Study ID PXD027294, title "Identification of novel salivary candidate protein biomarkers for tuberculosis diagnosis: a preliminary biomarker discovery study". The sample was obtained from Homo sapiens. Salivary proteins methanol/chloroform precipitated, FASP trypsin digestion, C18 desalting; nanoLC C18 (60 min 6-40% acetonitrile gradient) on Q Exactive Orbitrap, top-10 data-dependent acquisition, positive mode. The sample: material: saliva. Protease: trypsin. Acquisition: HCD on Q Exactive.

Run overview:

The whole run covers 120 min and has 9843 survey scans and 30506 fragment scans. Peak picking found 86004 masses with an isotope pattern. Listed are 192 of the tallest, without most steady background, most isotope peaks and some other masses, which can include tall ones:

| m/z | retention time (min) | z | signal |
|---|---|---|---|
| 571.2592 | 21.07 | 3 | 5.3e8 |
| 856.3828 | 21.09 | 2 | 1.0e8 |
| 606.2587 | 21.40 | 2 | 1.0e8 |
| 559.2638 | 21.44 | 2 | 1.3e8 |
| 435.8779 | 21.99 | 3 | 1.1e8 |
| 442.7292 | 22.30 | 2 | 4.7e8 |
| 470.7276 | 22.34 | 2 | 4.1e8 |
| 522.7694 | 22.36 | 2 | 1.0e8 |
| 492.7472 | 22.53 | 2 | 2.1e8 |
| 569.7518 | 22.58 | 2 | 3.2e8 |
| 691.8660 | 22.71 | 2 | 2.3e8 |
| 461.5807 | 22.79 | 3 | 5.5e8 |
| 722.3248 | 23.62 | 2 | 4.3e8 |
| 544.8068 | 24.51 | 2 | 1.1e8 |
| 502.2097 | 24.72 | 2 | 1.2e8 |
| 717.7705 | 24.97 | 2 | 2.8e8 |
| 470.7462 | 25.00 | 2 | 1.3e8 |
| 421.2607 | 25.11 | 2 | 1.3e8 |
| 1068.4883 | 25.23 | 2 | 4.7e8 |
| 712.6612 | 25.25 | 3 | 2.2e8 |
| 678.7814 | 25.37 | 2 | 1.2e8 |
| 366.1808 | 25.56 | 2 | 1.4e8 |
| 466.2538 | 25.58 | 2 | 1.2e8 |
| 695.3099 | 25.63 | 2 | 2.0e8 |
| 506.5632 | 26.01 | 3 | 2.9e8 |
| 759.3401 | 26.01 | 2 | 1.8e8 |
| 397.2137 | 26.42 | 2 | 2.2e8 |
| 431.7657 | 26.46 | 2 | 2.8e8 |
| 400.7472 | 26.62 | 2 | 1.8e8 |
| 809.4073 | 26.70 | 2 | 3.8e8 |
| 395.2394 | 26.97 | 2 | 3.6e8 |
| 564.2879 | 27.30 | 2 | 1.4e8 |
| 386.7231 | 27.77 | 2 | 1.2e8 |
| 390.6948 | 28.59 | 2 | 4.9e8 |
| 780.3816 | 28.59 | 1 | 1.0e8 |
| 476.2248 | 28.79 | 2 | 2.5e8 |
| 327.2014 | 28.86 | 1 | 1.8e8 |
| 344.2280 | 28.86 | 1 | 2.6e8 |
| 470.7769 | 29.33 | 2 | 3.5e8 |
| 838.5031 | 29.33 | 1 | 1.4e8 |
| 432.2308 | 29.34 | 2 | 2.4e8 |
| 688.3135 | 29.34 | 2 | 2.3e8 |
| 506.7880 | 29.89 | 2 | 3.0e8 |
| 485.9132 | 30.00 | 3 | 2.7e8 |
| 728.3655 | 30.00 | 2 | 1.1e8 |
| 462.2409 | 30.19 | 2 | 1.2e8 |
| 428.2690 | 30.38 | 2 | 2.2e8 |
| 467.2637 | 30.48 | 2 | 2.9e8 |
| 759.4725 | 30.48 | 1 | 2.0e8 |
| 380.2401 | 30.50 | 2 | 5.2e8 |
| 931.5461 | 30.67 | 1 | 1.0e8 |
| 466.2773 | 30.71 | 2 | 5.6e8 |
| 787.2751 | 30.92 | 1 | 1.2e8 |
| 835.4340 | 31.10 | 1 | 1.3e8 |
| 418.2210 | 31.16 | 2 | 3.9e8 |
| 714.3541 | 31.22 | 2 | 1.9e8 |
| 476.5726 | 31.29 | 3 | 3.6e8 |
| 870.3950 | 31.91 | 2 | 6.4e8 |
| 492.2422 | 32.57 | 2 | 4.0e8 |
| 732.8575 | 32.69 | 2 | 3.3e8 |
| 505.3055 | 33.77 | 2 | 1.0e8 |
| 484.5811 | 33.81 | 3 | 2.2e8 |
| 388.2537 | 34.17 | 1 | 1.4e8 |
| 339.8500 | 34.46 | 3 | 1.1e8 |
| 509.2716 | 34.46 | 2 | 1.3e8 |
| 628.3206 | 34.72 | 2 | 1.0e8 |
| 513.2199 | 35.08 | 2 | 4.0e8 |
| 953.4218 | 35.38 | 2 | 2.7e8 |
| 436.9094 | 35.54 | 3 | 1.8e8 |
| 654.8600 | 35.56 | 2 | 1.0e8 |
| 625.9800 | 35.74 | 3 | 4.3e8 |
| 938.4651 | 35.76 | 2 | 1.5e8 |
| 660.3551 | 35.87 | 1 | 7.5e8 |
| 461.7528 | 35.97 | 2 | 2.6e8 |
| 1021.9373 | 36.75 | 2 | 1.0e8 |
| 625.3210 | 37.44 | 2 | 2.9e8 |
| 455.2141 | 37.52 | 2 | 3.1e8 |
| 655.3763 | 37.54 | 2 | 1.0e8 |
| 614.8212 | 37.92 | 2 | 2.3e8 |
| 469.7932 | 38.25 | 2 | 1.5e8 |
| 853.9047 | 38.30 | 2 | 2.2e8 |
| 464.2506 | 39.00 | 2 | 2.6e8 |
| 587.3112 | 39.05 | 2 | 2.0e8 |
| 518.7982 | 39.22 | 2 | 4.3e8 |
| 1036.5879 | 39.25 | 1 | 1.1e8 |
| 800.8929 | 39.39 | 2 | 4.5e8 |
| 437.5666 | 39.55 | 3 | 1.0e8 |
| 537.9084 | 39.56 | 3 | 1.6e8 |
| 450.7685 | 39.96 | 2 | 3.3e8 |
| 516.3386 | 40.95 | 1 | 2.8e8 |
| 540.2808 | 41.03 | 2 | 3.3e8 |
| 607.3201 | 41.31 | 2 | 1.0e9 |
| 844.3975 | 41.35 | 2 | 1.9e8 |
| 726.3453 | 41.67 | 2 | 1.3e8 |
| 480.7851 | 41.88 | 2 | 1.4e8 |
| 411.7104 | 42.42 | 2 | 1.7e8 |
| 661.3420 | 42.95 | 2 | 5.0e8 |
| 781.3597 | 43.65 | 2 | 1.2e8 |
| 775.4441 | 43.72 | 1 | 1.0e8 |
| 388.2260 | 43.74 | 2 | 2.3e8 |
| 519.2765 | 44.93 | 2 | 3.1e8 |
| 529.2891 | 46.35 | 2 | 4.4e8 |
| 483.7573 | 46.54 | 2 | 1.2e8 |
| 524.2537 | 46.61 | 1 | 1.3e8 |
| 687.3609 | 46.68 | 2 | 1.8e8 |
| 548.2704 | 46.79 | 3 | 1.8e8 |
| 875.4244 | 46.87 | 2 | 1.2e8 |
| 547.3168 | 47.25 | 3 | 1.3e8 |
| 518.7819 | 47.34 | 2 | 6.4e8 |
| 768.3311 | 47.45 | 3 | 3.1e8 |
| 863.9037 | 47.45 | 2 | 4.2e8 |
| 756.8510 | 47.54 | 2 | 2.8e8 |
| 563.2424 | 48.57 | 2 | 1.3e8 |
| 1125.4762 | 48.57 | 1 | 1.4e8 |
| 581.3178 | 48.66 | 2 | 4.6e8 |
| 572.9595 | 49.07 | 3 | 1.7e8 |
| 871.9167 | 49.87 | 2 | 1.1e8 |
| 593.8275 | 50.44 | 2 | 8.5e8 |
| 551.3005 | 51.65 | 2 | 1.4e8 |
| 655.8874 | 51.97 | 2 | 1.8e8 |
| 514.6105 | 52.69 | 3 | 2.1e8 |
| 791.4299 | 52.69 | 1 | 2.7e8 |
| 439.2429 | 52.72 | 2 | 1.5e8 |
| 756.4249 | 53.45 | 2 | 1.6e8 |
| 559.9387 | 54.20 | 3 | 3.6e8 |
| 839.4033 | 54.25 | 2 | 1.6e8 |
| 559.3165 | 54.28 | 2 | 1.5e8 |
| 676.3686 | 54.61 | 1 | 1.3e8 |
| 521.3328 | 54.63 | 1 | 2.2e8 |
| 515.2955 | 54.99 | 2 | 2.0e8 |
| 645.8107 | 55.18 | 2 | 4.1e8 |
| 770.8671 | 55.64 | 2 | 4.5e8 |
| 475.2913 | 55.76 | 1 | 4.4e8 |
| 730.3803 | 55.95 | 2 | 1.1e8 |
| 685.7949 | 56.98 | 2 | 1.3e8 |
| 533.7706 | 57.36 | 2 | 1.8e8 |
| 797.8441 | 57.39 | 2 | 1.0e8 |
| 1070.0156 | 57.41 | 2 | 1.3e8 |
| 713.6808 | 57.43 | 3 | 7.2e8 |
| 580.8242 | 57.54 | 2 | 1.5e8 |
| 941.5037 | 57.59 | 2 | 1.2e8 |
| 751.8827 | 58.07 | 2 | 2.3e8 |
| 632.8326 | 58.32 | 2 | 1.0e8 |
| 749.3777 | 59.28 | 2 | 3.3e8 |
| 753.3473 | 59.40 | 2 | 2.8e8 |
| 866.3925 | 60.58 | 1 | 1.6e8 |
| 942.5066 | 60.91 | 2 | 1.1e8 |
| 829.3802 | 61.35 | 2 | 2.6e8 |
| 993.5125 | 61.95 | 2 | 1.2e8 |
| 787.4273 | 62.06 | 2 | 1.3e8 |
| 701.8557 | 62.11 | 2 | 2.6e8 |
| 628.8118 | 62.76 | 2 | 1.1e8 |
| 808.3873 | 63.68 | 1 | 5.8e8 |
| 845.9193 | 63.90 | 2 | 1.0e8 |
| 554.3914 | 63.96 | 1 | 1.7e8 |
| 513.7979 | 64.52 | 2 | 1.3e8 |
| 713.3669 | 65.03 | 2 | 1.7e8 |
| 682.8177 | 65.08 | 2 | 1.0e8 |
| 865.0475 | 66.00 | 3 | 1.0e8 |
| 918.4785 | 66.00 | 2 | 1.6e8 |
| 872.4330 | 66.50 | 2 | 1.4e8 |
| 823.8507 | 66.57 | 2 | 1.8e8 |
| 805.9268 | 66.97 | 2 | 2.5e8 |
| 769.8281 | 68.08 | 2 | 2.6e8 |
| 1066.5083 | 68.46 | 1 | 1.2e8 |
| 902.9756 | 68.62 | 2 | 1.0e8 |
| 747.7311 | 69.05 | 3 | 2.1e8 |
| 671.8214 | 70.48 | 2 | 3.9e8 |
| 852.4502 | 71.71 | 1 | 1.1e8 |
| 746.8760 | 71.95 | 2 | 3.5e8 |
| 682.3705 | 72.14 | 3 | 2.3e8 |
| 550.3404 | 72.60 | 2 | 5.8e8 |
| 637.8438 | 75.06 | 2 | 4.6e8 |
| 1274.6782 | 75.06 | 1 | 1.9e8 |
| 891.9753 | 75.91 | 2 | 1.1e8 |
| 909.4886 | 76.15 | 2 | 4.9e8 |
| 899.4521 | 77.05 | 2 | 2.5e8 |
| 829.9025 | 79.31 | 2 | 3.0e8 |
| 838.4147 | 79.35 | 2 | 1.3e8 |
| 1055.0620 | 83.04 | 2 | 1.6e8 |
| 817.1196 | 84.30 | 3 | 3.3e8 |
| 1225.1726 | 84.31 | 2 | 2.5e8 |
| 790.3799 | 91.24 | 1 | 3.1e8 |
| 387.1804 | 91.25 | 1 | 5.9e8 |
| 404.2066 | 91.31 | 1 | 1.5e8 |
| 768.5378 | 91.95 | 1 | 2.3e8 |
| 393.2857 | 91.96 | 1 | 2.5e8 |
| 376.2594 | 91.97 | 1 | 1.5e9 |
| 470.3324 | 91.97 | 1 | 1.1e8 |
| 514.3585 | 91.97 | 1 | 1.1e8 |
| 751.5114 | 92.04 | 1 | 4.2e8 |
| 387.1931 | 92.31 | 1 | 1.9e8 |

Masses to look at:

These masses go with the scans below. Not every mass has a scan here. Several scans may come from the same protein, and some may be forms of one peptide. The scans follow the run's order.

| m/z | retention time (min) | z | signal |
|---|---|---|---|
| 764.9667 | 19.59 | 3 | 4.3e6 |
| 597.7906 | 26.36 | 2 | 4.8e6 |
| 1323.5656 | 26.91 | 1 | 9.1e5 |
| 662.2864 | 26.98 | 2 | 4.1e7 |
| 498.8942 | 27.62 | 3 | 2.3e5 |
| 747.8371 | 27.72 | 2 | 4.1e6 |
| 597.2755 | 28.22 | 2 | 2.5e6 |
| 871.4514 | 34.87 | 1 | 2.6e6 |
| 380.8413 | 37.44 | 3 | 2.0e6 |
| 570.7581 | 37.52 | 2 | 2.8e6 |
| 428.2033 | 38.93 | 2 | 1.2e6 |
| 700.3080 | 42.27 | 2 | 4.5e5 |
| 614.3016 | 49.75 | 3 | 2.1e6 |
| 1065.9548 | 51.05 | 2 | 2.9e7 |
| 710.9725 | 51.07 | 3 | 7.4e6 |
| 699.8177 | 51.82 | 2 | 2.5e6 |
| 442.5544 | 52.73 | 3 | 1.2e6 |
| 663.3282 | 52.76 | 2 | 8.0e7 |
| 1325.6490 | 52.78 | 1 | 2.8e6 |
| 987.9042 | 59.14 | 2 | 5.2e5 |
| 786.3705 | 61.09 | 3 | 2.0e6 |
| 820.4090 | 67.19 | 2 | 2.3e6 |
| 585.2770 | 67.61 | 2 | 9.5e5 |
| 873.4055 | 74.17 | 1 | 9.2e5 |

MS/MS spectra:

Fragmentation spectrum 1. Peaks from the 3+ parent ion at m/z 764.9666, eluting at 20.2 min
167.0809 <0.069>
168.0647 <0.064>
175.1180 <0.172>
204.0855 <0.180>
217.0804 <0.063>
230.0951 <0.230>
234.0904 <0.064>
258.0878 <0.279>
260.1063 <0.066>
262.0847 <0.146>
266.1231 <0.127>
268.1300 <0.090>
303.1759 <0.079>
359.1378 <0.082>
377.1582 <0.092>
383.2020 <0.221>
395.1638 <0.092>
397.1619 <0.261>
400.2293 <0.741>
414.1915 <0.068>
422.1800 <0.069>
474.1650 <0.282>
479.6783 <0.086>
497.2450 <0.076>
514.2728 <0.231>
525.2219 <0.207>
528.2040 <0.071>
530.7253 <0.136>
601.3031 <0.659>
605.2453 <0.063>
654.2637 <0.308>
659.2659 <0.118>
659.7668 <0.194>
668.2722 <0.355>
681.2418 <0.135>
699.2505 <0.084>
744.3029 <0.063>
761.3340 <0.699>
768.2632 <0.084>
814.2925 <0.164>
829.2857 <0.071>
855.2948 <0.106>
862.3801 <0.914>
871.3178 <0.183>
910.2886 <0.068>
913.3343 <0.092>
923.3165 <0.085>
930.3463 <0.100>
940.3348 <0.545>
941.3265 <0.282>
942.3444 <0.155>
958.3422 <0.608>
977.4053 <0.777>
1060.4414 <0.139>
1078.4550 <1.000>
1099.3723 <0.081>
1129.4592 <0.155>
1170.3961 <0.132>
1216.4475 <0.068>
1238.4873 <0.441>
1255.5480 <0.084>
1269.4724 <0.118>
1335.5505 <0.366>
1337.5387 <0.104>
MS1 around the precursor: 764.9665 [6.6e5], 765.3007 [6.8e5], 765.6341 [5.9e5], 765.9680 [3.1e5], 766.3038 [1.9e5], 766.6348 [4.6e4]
Explained peaks: 175.1180 [y1]; 303.1759 [y2]; 400.2293 [y3]; 514.2728 [y4]; 601.3031 [y5]; 761.3340 [y6]; 862.3801 [y7]; 977.4053 [y8]; 1078.4550 [y9]; 1238.4873 [y10]; 1335.5505 [y11]; 668.2722 [y11++]; 260.1063 [b2]; 397.1619 [b3]; 525.2219 [b4]; 654.2637 [b5]; 814.2925 [b6]; 871.3178 [b7]; 958.3422 [b8]; 479.6783 [b8++]; 528.2040 [b9++]; 383.2020 [y3-NH3]; 497.2450 [y4-NH3]; 744.3029 [y6-NH3]; 1060.4414 [y9-H2O]; 530.7253 [y9-H2O++]; 659.2659 [y11-H2O++]; 659.7668 [y11-NH3++]; 940.3348 [b8-H2O]; 941.3265 [b8-NH3]; 930.3463 [a8]; 217.0804 [internal TD]; 230.0951 [internal PC(cam)-CO]; 234.0904 [internal C(cam)T-CO]; 258.0878 [internal PC(cam)]; 262.0847 [internal C(cam)T]; 266.1231 [internal QH]; 359.1378 [internal PC(cam)T]; 377.1582 [internal HQE-H2O]; 395.1638 [internal HQE]; 474.1650 [internal PC(cam)TD]
ID: MQHQEC(cam)GSPC(cam)TDTC(cam)SNPQR [almost certain, 99%]
Source protein: Mucin-5B (MUC5B, Q9HC84)

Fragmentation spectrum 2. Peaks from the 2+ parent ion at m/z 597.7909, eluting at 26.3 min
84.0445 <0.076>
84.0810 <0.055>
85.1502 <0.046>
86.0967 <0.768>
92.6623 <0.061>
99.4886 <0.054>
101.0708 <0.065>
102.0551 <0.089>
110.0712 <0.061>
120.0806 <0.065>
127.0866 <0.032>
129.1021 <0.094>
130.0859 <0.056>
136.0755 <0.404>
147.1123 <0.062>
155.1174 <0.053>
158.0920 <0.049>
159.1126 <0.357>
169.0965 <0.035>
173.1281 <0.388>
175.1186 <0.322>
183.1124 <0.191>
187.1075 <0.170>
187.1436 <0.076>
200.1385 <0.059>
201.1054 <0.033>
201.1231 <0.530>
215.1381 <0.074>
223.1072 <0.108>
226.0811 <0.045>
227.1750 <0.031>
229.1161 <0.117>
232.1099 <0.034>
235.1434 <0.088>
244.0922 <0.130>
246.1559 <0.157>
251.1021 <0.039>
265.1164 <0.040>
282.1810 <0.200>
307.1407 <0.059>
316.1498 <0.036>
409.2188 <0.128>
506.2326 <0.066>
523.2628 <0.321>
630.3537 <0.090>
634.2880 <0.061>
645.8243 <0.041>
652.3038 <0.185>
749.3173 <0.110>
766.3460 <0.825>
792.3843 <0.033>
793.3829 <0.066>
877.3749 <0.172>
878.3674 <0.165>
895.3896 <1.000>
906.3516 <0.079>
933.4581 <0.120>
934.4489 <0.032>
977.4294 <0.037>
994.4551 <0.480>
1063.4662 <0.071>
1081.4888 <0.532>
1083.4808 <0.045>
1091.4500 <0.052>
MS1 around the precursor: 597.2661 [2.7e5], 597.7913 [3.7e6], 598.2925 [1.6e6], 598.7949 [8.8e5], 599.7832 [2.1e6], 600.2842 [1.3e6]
Explained peaks: 175.1186 [y1]; 246.1559 [y2]; 409.2188 [y3]; 523.2628 [y4]; 652.3038 [y5]; 766.3460 [y6]; 895.3896 [y7]; 994.4551 [y8]; 1081.4888 [y9]; 201.1231 [b2]; 158.0920 [y1-NH3]; 506.2326 [y4-NH3]; 634.2880 [y5-H2O]; 749.3173 [y6-NH3]; 877.3749 [y7-H2O]; 878.3674 [y7-NH3]; 977.4294 [y8-NH3]; 183.1124 [b2-H2O]; 282.1810 [b3-H2O]; 173.1281 [a2]; 159.1126 [internal SV-CO]; 169.0965 [internal SV-H2O]; 187.1075 [internal SV]; 226.0811 [internal EN-H2O]; 229.1161 [internal VE]; 244.0922 [internal EN]; 316.1498 [internal SVE]; 84.0445 [immonium E-H2O]; 86.0967 [immonium L/I]; 102.0551 [immonium E]; 136.0755 [immonium Y]
ID: LSVENENYAR [almost certain, 99%]
Source protein: Mucin-5B (MUC5B, Q9HC84)

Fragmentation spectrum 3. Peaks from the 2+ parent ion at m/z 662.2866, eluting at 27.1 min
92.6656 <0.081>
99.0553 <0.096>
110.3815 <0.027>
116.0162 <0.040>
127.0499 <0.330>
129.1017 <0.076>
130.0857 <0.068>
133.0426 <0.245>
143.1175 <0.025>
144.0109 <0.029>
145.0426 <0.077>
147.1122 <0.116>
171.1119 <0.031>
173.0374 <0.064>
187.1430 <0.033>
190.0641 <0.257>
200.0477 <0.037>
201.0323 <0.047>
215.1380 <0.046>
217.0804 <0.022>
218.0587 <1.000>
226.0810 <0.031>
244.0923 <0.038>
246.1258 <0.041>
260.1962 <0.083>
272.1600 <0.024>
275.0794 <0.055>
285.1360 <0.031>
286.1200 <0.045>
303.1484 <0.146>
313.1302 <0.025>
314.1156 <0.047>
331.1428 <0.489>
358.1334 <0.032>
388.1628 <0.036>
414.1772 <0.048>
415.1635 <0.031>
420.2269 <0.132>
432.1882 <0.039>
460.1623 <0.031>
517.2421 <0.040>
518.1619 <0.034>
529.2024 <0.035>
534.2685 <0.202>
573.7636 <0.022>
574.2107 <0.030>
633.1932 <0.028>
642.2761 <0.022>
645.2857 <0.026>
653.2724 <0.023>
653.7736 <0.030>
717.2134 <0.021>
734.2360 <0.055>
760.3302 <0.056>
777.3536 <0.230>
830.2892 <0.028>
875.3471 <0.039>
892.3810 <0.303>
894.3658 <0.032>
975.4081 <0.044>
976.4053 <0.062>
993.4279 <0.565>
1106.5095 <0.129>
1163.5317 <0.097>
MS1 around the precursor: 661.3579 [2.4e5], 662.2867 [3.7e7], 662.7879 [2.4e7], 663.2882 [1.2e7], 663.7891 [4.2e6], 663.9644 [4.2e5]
Explained peaks: 147.1122 [y1]; 260.1962 [y2]; 420.2269 [y3]; 534.2685 [y4]; 777.3536 [y6]; 892.3810 [y7]; 993.4279 [y8]; 1106.5095 [y9]; 1163.5317 [y10]; 218.0587 [b2]; 331.1428 [b3]; 432.1882 [b4]; 129.1017 [y1-H2O]; 130.0857 [y1-NH3]; 517.2421 [y4-NH3]; 760.3302 [y6-NH3]; 875.3471 [y7-NH3]; 975.4081 [y8-H2O]; 976.4053 [y8-NH3]; 200.0477 [b2-H2O]; 313.1302 [b3-H2O]; 414.1772 [b4-H2O]; 529.2024 [b5-H2O]; 133.0426 [a1]; 190.0641 [a2]; 303.1484 [a3]; 653.7736 [p-NH3++]; 143.1175 [internal GL-CO]; 171.1119 [internal GL]; 187.1430 [internal LT-CO]; 215.1380 [internal LT]; 217.0804 [internal TD]; 226.0810 [internal NE-H2O]; 244.0923 [internal NE]; 272.1600 [internal GLT]; 275.0794 [internal NC(cam)]; 358.1334 [internal NEN]; 388.1628 [internal NC(cam)L]; 460.1623 [internal TDNE]; 518.1619 [internal NENC(cam)]
ID: C(cam)GLTDNENC(cam)LK [almost certain, 99%]
Source protein: Mucin-5B (MUC5B, Q9HC84)

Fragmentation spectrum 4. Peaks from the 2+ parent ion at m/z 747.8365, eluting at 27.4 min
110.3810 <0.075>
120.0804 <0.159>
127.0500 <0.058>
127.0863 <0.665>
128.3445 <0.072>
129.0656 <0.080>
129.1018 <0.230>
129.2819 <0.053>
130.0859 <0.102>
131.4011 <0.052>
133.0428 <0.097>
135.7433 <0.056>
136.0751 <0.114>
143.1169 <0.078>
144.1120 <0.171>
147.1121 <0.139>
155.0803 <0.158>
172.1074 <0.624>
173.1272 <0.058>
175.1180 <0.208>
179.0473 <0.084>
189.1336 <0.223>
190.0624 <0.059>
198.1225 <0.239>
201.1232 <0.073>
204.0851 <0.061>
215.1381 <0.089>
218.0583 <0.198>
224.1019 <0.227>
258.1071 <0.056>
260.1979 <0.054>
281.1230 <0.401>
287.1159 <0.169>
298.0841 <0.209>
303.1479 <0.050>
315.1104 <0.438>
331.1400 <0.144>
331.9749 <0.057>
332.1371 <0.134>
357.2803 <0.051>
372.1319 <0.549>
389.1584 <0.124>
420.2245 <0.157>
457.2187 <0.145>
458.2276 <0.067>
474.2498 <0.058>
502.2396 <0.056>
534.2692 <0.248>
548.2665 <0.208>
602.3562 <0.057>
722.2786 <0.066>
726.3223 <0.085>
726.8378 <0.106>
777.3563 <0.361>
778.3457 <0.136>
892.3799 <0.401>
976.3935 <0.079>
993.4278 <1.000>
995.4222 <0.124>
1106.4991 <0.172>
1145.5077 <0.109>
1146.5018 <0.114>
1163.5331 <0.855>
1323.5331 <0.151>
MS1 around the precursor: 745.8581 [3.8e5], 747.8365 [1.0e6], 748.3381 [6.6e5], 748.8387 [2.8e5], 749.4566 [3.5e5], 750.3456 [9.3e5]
Compared with scan 3, the neutral mass is about 171.10 Da heavier. Recurring here: scan 3's y2, y3, y4, y6, y7, y8, y9 and y10. Moved by the same mass: that scan's b2 to 389.1584 (b3 here), b3 to 502.2396 (b4 here).
Explained peaks: 147.1121 [y1]; 260.1979 [y2]; 420.2245 [y3]; 534.2692 [y4]; 777.3563 [y6]; 892.3799 [y7]; 993.4278 [y8]; 1106.4991 [y9]; 1163.5331 [y10]; 332.1371 [b2]; 389.1584 [b3]; 502.2396 [b4]; 129.1018 [y1-H2O]; 130.0859 [y1-NH3]; 976.3935 [y8-NH3]; 1146.5018 [y10-NH3]; 315.1104 [b2-NH3]; 372.1319 [b3-NH3]; 144.1120 [a1]; 474.2498 [a4]; 190.0624 [internal C(cam)G-CO]; 215.1381 [internal LT]; 218.0583 [internal C(cam)G]; 331.1400 [internal C(cam)GL]; 133.0428 [immonium C(cam)]
ID: K(carb)C(cam)GLTDNENC(cam)LK [highly likely, 90%]
Source protein: Mucin-5B (MUC5B, Q9HC84)

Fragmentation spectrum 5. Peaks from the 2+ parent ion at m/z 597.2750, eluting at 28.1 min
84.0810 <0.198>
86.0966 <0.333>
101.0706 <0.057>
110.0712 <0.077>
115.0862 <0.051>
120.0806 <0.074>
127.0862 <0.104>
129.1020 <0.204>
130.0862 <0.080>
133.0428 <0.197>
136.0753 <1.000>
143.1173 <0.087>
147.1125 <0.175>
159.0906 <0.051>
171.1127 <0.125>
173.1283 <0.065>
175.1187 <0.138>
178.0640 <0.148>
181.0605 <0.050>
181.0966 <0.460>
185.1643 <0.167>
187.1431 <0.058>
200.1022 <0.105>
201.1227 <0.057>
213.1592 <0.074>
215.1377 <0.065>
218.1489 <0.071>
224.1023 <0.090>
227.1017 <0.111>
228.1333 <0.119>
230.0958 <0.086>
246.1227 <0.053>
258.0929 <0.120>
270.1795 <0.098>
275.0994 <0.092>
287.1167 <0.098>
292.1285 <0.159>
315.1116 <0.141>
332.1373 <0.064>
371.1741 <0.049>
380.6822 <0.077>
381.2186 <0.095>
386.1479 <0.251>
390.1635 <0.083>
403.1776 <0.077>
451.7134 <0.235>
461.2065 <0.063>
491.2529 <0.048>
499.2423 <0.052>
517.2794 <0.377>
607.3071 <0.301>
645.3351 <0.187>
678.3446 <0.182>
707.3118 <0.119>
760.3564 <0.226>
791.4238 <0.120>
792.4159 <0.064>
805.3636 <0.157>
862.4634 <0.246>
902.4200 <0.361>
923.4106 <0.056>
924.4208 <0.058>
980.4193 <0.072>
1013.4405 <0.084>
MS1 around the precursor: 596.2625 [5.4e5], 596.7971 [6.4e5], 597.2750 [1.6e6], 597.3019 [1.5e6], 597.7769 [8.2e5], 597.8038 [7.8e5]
Explained peaks: 147.1125 [y1]; 517.2794 [y4]; 645.3351 [y6]; 805.3636 [y7]; 902.4200 [y8]; 451.7134 [y8++]; 292.1285 [b2]; 129.1020 [y1-H2O]; 130.0862 [y1-NH3]; 275.0994 [b2-NH3]; 371.1741 [b3-H2O]; 315.1116 [internal PC(cam)G]; 386.1479 [internal QPC(cam)]; 84.0810 [immonium K-NH3]; 86.0966 [immonium L/I]; 101.0706 [immonium Q]; 133.0428 [immonium C(cam)]; 136.0753 [immonium Y]
ID: YQPC(cam)GAPC(cam)LK [almost certain, 99%]
Source protein: Mucin-5B (MUC5B, Q9HC84)

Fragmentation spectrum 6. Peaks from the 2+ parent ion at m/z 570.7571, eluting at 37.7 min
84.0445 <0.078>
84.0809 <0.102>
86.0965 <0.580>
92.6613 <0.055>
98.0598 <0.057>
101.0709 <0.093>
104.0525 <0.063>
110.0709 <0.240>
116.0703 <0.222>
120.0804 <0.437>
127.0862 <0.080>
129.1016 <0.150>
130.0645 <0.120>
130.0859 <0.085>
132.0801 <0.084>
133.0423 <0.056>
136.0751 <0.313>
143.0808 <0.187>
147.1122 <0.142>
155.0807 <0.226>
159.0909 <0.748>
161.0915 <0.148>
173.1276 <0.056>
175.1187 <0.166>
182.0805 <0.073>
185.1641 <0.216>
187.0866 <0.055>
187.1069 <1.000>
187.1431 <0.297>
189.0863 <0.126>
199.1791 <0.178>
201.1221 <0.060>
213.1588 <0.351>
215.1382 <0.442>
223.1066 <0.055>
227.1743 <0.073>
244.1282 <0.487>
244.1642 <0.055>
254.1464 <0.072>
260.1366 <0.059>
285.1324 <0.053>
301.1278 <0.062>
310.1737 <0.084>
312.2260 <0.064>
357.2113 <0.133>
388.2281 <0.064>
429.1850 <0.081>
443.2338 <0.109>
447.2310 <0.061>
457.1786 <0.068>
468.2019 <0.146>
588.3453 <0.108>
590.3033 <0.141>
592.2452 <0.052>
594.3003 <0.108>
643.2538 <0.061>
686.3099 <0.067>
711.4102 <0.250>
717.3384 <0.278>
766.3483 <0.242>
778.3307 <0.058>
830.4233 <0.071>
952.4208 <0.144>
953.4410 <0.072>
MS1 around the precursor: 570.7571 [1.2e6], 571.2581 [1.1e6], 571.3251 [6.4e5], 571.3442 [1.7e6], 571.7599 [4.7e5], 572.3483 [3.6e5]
Explained peaks: 147.1122 [y1]; 310.1737 [y2]; 447.2310 [y3]; 594.3003 [y4]; 766.3483 [y6]; 952.4208 [y7]; 189.0863 [b2]; 129.1016 [y1-H2O]; 130.0859 [y1-NH3]; 468.2019 [y7-NH3++]; 161.0915 [a2]; 457.1786 [internal GDFH]; 84.0809 [immonium K-NH3]; 110.0709 [immonium H]; 120.0804 [immonium F]; 136.0751 [immonium Y]; 159.0909 [immonium W]
ID: STWGDFHYK [highly likely, 90%]
Source protein: Mucin-5B (MUC5B, Q9HC84)

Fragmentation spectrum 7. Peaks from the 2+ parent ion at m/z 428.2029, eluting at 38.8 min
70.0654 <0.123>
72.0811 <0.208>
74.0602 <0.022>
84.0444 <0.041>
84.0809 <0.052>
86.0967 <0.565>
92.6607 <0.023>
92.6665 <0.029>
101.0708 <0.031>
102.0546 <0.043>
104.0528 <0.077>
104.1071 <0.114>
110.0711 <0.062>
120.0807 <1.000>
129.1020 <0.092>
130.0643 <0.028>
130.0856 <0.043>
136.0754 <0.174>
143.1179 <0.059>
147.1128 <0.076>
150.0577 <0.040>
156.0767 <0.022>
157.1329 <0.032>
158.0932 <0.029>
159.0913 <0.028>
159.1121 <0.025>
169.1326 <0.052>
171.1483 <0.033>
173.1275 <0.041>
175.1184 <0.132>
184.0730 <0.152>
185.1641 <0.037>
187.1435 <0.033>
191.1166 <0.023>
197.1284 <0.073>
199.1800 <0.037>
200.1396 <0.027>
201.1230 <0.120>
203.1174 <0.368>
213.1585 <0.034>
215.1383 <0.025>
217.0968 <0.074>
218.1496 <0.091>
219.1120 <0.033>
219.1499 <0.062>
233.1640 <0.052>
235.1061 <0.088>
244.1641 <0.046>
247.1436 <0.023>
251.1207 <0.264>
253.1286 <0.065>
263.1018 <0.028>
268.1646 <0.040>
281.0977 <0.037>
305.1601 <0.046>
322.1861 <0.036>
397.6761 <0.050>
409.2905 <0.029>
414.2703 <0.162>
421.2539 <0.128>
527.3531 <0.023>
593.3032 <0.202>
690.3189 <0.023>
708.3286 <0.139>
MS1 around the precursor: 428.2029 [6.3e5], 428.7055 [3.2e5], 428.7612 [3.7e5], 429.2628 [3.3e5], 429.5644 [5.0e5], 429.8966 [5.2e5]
Explained peaks: 175.1184 [y1]; 322.1861 [y2]; 421.2539 [y3]; 593.3032 [y5]; 708.3286 [y6]; 263.1018 [b2]; 158.0932 [y1-NH3]; 305.1601 [y2-NH3]; 690.3189 [y6-H2O]; 235.1061 [a2]; 72.0811 [immonium V]; 120.0807 [immonium F]
ID: FDGDVFR [almost certain, 98%]
Source protein: Mucin-5B (MUC5B, Q9HC84) (or a close relative)

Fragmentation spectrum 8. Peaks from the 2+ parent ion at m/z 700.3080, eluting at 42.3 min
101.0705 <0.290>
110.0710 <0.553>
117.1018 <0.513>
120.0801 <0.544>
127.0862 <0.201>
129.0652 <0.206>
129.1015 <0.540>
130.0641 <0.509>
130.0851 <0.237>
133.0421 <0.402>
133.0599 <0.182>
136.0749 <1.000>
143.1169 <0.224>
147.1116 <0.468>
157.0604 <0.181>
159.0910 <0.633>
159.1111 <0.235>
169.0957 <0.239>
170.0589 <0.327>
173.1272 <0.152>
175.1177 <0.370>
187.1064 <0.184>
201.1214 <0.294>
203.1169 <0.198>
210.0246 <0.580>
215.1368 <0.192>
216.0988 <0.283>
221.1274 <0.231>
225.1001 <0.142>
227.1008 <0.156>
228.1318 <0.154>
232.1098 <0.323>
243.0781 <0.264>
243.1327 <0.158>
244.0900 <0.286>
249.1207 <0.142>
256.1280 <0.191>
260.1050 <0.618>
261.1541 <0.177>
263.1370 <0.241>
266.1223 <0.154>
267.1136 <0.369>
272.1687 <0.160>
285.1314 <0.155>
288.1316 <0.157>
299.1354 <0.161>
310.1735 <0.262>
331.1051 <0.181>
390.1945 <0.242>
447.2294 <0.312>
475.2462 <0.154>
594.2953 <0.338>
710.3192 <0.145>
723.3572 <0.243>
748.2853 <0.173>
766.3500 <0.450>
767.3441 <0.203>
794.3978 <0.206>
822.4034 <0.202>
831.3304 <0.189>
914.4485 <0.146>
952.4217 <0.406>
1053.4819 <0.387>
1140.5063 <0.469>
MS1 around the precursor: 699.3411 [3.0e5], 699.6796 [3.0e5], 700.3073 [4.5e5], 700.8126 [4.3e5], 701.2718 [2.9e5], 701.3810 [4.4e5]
Compared with scan 6, the neutral mass is about 259.10 Da heavier. Shared peaks include scan 6's y1, y2, y3, y4, y6 and y7.
Explained peaks: 147.1116 [y1]; 310.1735 [y2]; 447.2294 [y3]; 594.2953 [y4]; 766.3500 [y6]; 952.4217 [y7]; 1053.4819 [y8]; 1140.5063 [y9]; 260.1050 [b2]; 129.1015 [y1-H2O]; 130.0851 [y1-NH3]; 232.1098 [a2]; 110.0710 [immonium H]; 120.0801 [immonium F]; 133.0421 [immonium C(cam)]; 136.0749 [immonium Y]; 159.0910 [immonium W]
ID: VC(cam)STWGDFHYK [almost certain, 99%]
Source protein: Mucin-5B (MUC5B, Q9HC84)

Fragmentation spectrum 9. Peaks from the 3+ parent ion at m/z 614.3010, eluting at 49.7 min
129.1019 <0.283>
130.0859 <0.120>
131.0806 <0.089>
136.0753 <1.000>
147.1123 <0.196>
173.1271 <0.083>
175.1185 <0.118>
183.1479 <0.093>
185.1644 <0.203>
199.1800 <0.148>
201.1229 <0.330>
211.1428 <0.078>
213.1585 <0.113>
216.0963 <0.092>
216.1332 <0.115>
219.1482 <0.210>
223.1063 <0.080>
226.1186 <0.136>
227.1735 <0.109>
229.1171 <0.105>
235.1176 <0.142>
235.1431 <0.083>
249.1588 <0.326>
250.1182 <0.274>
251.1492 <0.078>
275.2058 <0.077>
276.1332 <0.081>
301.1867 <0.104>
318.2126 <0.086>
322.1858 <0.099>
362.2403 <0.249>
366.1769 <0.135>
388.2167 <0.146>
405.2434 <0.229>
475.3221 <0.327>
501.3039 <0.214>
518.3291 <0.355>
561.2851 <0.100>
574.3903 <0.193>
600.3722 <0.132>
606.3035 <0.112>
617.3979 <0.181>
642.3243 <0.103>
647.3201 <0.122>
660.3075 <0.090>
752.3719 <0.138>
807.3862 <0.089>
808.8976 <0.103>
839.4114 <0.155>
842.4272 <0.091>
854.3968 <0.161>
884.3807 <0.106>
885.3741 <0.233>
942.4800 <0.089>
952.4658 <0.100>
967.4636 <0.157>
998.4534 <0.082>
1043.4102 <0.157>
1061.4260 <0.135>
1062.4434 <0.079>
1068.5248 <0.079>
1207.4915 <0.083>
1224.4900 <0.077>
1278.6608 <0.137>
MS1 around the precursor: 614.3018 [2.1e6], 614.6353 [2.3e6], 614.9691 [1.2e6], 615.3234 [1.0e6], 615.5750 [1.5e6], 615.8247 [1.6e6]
Explained peaks: 147.1123 [y1]; 318.2126 [y2]; 405.2434 [y3]; 518.3291 [y4]; 617.3979 [y5]; 642.3243 [b5]; 1061.4260 [b9]; 1224.4900 [b10]; 129.1019 [y1-H2O]; 130.0859 [y1-NH3]; 301.1867 [y2-NH3]; 388.2167 [y3-NH3]; 501.3039 [y4-NH3]; 600.3722 [y5-NH3]; 660.3075 [y11-NH3++]; 1043.4102 [b9-H2O]; 249.1588 [a2]; 366.1769 [internal DLH]; 136.0753 [immonium Y]
ID: LYDLHGDC(cam)SYVLSK(carb)K [highly likely, 90%]
Source protein: Mucin-5B (MUC5B, Q9HC84)

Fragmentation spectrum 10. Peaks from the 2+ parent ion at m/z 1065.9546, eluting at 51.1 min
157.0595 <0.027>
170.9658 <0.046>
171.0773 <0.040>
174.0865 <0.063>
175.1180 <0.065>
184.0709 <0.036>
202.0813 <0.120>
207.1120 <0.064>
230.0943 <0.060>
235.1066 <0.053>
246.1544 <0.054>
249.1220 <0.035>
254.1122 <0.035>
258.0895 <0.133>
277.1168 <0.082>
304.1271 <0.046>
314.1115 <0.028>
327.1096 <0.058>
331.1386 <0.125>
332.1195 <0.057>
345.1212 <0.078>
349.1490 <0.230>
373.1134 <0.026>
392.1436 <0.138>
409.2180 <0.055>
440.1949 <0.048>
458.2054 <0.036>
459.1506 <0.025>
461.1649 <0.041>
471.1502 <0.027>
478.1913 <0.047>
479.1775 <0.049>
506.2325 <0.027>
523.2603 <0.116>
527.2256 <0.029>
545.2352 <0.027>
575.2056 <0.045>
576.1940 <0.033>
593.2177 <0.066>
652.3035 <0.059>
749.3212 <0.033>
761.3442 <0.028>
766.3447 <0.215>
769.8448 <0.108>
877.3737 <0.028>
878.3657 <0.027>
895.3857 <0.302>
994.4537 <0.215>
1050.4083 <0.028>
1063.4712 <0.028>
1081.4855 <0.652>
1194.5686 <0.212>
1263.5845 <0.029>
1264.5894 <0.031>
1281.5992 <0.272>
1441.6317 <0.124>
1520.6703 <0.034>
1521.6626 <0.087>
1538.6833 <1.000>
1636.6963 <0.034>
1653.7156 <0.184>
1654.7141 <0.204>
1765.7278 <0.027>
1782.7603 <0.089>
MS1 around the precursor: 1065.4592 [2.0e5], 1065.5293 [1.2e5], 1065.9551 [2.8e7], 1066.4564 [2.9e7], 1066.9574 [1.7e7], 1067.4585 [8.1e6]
Against scan 2, this peptide measures about 936.33 Da heavier. Recurring here: scan 2's y2, y3, y4, y5, y6, y7, y8 and y9.
Explained peaks: 175.1180 [y1]; 246.1544 [y2]; 409.2180 [y3]; 523.2603 [y4]; 652.3035 [y5]; 766.3447 [y6]; 895.3857 [y7]; 994.4537 [y8]; 1081.4855 [y9]; 1194.5686 [y10]; 1281.5992 [y11]; 1441.6317 [y12]; 1538.6833 [y13]; 769.8448 [y13++]; 1653.7156 [y14]; 1782.7603 [y15]; 202.0813 [b2]; 349.1490 [b3]; 478.1913 [b4]; 593.2177 [b5]; 1050.4083 [b9]; 506.2325 [y4-NH3]; 749.3212 [y6-NH3]; 877.3737 [y7-H2O]; 878.3657 [y7-NH3]; 1063.4712 [y9-H2O]; 1263.5845 [y11-H2O]; 1520.6703 [y13-H2O]; 1521.6626 [y13-NH3]; 1636.6963 [y14-NH3]; 1765.7278 [y15-NH3]; 184.0709 [b2-H2O]; 331.1386 [b3-H2O]; 332.1195 [b3-NH3]; 461.1649 [b4-NH3]; 575.2056 [b5-H2O]; 576.1940 [b5-NH3]; 174.0865 [a2]; 207.1120 [internal SF-CO]; 230.0943 [internal PC(cam)-CO]; 235.1066 [internal SF]; 249.1220 [internal FE-CO]; 258.0895 [internal PC(cam)]; 277.1168 [internal FE]; 327.1096 [internal PC(cam)S-H2O]; 345.1212 [internal PC(cam)S]; 373.1134 [internal DPC(cam)]; 392.1436 [internal FED]; 458.2054 [internal PC(cam)SL]; 479.1775 [internal SFED]; 545.2352 [internal PC(cam)SLS]; 1264.5894 [y11-H2O 13C]; 1654.7141 [y14 13C]
ID: NSFEDPC(cam)SLSVENENYAR [almost certain, 99%]
Source protein: Mucin-5B (MUC5B, Q9HC84)

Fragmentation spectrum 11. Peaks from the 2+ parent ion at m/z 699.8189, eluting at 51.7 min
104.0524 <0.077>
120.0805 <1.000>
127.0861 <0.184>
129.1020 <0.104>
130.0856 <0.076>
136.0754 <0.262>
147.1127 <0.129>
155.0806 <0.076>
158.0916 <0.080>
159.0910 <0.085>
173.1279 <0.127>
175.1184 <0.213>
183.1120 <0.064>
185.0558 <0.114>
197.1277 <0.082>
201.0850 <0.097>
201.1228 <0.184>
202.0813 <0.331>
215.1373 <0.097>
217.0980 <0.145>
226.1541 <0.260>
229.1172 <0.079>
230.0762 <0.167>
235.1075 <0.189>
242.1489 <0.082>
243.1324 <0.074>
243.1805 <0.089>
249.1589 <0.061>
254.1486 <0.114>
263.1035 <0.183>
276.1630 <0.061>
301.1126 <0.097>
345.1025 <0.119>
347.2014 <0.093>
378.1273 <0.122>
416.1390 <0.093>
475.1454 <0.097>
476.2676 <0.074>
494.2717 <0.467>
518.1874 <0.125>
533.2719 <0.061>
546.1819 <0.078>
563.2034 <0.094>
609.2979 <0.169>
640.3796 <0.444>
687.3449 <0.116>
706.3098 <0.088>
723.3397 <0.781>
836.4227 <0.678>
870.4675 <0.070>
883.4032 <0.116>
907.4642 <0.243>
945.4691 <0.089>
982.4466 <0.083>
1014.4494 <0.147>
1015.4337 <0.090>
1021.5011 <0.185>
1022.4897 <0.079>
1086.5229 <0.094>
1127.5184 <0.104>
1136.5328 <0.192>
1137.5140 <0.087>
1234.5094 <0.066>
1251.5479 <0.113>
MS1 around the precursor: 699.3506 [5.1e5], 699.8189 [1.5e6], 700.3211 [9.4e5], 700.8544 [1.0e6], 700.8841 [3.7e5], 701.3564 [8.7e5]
Explained peaks: 175.1184 [y1]; 276.1630 [y2]; 347.2014 [y3]; 494.2717 [y4]; 609.2979 [y5]; 723.3397 [y6]; 836.4227 [y7]; 907.4642 [y8]; 1021.5011 [y9]; 1136.5328 [y10]; 1251.5479 [y11]; 263.1035 [b2]; 378.1273 [b3]; 563.2034 [b5]; 158.0916 [y1-NH3]; 476.2676 [y4-H2O]; 706.3098 [y6-NH3]; 1234.5094 [y11-NH3]; 475.1454 [b4-NH3]; 546.1819 [b5-NH3]; 235.1075 [a2]; 202.0813 [internal DN-CO]; 230.0762 [internal DN]; 301.1126 [internal DNA]; 345.1025 [internal DDN]; 416.1390 [internal DDNA]; 120.0805 [immonium F]
ID: FDDNAINDFATR [almost certain, 99%]
Source protein: Mucin-5B (MUC5B, Q9HC84)

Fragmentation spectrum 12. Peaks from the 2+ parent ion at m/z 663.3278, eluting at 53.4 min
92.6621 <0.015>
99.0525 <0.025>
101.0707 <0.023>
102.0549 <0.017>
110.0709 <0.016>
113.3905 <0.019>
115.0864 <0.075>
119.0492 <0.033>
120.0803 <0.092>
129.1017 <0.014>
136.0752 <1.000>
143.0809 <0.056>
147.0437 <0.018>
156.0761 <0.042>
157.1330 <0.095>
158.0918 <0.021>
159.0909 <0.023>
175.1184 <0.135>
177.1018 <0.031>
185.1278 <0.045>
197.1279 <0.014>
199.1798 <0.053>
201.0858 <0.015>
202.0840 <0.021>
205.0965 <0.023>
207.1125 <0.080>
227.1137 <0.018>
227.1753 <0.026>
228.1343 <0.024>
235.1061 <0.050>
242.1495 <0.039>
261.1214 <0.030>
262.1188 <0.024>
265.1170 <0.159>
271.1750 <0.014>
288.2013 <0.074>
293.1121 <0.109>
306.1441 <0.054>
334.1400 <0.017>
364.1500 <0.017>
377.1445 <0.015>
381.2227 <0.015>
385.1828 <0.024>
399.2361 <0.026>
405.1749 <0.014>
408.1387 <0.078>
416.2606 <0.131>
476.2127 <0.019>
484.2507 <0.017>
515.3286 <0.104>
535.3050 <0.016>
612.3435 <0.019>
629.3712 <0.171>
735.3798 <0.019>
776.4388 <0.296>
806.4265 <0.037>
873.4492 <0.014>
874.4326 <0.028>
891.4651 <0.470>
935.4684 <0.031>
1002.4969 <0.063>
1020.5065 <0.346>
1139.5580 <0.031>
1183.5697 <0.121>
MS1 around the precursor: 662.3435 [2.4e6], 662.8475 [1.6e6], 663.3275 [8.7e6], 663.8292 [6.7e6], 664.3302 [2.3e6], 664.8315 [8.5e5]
Explained peaks: 175.1184 [y1]; 288.2013 [y2]; 416.2606 [y3]; 515.3286 [y4]; 629.3712 [y5]; 776.4388 [y6]; 891.4651 [y7]; 1020.5065 [y8]; 1183.5697 [y9]; 143.0809 [b2]; 306.1441 [b3]; 158.0918 [y1-NH3]; 271.1750 [y2-NH3]; 399.2361 [y3-NH3]; 612.3435 [y5-NH3]; 873.4492 [y7-H2O]; 874.4326 [y7-NH3]; 1002.4969 [y8-H2O]; 115.0864 [a2]; 207.1125 [internal AY-CO]; 228.1343 [internal VQ]; 235.1061 [internal AY]; 242.1495 [internal QL]; 262.1188 [internal FN]; 265.1170 [internal YE-CO]; 293.1121 [internal YE]; 364.1500 [internal AYE]; 377.1445 [internal DFN]; 408.1387 [internal YED]; 476.2127 [internal DFNV]; 101.0707 [immonium Q]; 102.0549 [immonium E]; 120.0803 [immonium F]; 136.0752 [immonium Y]
ID: AAYEDFNVQLR [almost certain, 99%]
Source protein: Mucin-5B (MUC5B, Q9HC84)

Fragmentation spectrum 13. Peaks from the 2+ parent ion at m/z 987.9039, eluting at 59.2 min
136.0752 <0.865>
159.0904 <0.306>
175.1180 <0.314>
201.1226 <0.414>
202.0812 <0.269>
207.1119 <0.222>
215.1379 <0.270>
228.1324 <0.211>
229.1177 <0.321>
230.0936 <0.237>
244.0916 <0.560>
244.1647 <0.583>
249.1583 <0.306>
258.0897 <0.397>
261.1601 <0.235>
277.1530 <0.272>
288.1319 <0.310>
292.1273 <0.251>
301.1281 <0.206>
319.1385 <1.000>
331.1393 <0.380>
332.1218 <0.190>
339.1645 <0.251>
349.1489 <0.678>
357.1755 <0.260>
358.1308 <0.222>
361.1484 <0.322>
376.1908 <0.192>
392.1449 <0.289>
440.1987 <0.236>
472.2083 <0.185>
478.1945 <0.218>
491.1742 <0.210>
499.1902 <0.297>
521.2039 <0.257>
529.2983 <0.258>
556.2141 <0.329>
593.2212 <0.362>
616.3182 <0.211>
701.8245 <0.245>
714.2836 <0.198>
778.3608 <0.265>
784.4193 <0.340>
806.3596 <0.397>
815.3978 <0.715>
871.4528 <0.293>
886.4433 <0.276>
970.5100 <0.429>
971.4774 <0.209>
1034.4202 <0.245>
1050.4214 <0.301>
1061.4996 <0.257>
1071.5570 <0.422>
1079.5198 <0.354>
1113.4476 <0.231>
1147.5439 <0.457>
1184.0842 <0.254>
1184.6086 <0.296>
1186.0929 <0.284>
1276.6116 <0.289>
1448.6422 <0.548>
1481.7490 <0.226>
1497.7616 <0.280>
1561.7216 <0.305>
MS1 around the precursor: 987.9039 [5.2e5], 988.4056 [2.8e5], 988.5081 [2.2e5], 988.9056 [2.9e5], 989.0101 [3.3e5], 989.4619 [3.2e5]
Compared with scan 10, the neutral mass is about 156.10 Da lighter. Shared peaks include scan 10's b2, b3, b4, b5 and b9.
Explained peaks: 202.0812 [b2]; 349.1489 [b3]; 478.1945 [b4]; 593.2212 [b5]; 1050.4214 [b9]; 331.1393 [b3-H2O]; 332.1218 [b3-NH3]; 136.0752 [immonium Y]
ID: NSFEDPC(cam)SLSVENENYA [more likely than not, 75%]
Source protein: Mucin-5B (MUC5B, Q9HC84), if the peptide is right

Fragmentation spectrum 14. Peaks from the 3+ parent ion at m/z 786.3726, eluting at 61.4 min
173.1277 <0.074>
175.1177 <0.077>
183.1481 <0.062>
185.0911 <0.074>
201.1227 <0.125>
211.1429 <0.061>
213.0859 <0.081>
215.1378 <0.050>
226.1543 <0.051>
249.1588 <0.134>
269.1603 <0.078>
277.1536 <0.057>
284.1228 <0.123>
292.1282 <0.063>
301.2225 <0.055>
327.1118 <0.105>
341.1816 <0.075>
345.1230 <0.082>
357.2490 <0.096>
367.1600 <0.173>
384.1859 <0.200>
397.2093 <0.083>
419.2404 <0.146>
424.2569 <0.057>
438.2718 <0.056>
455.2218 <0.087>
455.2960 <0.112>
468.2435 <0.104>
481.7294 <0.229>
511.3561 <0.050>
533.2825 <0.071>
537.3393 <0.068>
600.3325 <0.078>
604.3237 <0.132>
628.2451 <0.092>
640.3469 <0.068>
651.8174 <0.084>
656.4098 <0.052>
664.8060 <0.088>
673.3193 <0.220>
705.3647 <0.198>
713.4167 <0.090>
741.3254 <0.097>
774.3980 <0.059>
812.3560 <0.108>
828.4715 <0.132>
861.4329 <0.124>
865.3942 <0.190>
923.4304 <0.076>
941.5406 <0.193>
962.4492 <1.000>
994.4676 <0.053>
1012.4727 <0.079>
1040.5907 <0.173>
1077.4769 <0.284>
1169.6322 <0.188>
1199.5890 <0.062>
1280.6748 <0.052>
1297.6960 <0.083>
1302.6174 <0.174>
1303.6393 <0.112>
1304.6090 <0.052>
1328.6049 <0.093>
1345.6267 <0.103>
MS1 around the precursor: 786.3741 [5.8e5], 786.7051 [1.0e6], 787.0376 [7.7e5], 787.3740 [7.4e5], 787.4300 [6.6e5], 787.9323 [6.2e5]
Explained peaks: 175.1177 [y1]; 419.2404 [y3]; 533.2825 [y4]; 604.3237 [y5]; 705.3647 [y6]; 865.3942 [y7]; 962.4492 [y8]; 481.7294 [y8++]; 1077.4769 [y9]; 1345.6267 [y11]; 673.3193 [y11++]; 201.1227 [b2]; 1012.4727 [b10]; 1328.6049 [y11-NH3]; 664.8060 [y11-NH3++]; 923.4304 [b9-H2O]; 994.4676 [b10-H2O]; 173.1277 [a2]; 185.0911 [internal SP]; 213.0859 [internal PD]; 269.1603 [internal PK(carb)]; 284.1228 [internal PDA]; 327.1118 [internal PSC(cam)-H2O]; 345.1230 [internal PSC(cam)]; 384.1859 [internal PK(carb)D]; 397.2093 [internal PDAL]; 455.2218 [internal APK(carb)D]; 468.2435 [internal PDALA]
ID: LSPSC(cam)PDALAPK(carb)DPC(cam)TANPFR [highly likely, 90%]
Source protein: Mucin-5B (MUC5B, Q9HC84) (or a close relative)

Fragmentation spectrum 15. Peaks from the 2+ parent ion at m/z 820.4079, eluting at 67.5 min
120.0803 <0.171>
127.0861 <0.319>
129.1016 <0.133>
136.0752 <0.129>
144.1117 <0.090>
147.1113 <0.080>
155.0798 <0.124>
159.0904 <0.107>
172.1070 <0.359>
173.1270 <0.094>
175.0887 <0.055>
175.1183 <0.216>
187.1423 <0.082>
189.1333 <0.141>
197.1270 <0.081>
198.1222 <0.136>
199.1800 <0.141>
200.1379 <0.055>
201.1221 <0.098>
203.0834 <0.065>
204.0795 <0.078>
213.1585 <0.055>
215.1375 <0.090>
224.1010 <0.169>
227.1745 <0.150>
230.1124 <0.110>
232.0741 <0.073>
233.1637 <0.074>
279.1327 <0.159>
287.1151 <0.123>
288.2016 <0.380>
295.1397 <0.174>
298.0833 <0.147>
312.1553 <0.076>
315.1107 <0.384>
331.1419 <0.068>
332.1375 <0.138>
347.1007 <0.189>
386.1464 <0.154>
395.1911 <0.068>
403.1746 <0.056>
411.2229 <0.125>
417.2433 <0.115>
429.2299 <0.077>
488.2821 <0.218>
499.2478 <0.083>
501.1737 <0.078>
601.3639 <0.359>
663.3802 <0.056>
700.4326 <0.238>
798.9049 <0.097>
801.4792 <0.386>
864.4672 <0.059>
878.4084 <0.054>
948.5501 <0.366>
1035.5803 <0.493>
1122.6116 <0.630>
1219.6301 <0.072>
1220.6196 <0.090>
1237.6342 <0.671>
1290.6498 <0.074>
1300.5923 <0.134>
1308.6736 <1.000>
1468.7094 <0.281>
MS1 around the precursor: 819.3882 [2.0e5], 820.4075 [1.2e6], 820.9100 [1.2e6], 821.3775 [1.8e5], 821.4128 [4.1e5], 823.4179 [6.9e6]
Explained peaks: 175.1183 [y1]; 288.2016 [y2]; 417.2433 [y3]; 488.2821 [y4]; 601.3639 [y5]; 700.4326 [y6]; 801.4792 [y7]; 948.5501 [y8]; 1035.5803 [y9]; 1122.6116 [y10]; 1237.6342 [y11]; 1308.6736 [y12]; 1468.7094 [y13]; 332.1375 [b2]; 403.1746 [b3]; 1219.6301 [y11-H2O]; 1220.6196 [y11-NH3]; 315.1107 [b2-NH3]; 386.1464 [b3-NH3]; 501.1737 [b4-NH3]; 144.1117 [a1]; 173.1270 [internal TV-CO]; 201.1221 [internal TV]; 204.0795 [internal C(cam)A-CO]; 213.1585 [internal VL]; 232.0741 [internal C(cam)A]; 347.1007 [internal C(cam)AD]; 120.0803 [immonium F]
ID: K(carb)C(cam)ADSSFTVLAELR [about even, 50%]; alternatively (carb)-KC(cam)ADSSFTVLAELR [less likely, 35%]
The site of the modification is ambiguous.
Source protein: Mucin-5B (MUC5B, Q9HC84)

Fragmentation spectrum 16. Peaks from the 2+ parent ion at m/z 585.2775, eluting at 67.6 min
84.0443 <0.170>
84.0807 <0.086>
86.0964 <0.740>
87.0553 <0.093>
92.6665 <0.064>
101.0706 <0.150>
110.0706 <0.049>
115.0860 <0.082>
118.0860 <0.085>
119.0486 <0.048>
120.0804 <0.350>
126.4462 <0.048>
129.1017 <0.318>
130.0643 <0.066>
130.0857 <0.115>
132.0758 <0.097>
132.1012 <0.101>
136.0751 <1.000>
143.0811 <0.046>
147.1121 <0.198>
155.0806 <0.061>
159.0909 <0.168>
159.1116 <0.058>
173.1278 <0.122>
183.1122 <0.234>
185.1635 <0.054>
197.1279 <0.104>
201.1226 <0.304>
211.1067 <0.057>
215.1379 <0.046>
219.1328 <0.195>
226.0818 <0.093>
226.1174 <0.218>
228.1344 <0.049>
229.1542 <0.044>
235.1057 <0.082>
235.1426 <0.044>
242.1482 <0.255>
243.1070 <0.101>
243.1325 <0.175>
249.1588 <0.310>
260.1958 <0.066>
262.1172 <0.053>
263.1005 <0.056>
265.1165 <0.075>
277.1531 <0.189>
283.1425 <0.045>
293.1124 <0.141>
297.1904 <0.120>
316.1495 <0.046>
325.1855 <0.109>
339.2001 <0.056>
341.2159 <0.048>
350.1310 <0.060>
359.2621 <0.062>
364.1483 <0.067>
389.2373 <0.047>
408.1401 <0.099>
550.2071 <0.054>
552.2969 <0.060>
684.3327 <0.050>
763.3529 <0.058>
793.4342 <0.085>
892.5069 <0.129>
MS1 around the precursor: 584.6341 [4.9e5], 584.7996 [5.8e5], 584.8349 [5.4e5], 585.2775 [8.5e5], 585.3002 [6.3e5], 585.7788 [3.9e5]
Explained peaks: 132.1012 [y1]; 143.0811 [b2]; 550.2071 [b5]; 242.1482 [y2-H2O]; 243.1325 [y2-NH3]; 341.2159 [y3-H2O]; 115.0860 [a2]; 364.1483 [internal AYE]; 408.1401 [internal YED]; 84.0443 [immonium E-H2O]; 86.0964 [immonium L/I]; 87.0553 [immonium N]; 101.0706 [immonium Q]; 120.0804 [immonium F]; 136.0751 [immonium Y]
ID: AAYEDFNVQL [about even, 40%]
Source protein: Mucin-5B (MUC5B, Q9HC84), if the peptide is right

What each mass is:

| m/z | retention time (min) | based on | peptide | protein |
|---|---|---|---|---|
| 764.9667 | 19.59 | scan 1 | MQHQEC(cam)GSPC(cam)TDTC(cam)SNPQR | MUC5B |
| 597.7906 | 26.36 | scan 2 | LSVENENYAR | MUC5B |
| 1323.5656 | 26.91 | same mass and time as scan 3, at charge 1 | C(cam)GLTDNENC(cam)LK | MUC5B |
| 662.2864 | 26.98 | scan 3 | C(cam)GLTDNENC(cam)LK | MUC5B |
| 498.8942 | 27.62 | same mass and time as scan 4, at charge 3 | K(carb)C(cam)GLTDNENC(cam)LK | MUC5B |
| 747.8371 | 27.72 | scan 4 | K(carb)C(cam)GLTDNENC(cam)LK | MUC5B |
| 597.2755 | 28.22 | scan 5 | YQPC(cam)GAPC(cam)LK | MUC5B |
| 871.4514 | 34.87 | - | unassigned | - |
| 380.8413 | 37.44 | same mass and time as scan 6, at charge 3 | STWGDFHYK | MUC5B |
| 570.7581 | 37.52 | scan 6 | STWGDFHYK | MUC5B |
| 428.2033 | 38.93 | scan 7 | FDGDVFR | MUC5B (or a close relative) |
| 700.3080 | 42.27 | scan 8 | VC(cam)STWGDFHYK | MUC5B |
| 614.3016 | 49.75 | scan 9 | LYDLHGDC(cam)SYVLSK(carb)K | MUC5B |
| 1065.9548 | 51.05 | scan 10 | NSFEDPC(cam)SLSVENENYAR | MUC5B |
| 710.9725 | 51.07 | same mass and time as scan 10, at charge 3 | NSFEDPC(cam)SLSVENENYAR | MUC5B |
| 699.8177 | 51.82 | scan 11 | FDDNAINDFATR | MUC5B |
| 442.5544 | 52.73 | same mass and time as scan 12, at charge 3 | AAYEDFNVQLR | MUC5B |
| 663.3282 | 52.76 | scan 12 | AAYEDFNVQLR | MUC5B |
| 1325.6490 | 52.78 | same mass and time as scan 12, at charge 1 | AAYEDFNVQLR | MUC5B |
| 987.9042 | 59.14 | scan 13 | NSFEDPC(cam)SLSVENENYA (uncertain) | MUC5B, if the peptide is right |
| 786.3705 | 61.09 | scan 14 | LSPSC(cam)PDALAPK(carb)DPC(cam)TANPFR | MUC5B (or a close relative) |
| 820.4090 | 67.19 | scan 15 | K(carb)C(cam)ADSSFTVLAELR (site uncertain) | MUC5B |
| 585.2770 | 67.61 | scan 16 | AAYEDFNVQL (only a guess) | MUC5B, if the peptide is right |
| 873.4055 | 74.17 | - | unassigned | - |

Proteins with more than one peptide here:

- Scans 1, 2, 3, 4, 5, 6, 7, 8, 9, 10, 11, 12, 14 and 15: 14 peptides of Mucin-5B (MUC5B, Q9HC84). These scans cover residues 76-86, 88-94, 109-119, 333-351, 440-479, 602-619, 1029-1040, 1057-1077 and 1168-1177 of its 5762 residues. 2 of the peptides could also come from a close relative. Scans 13 and 16 may belong here too.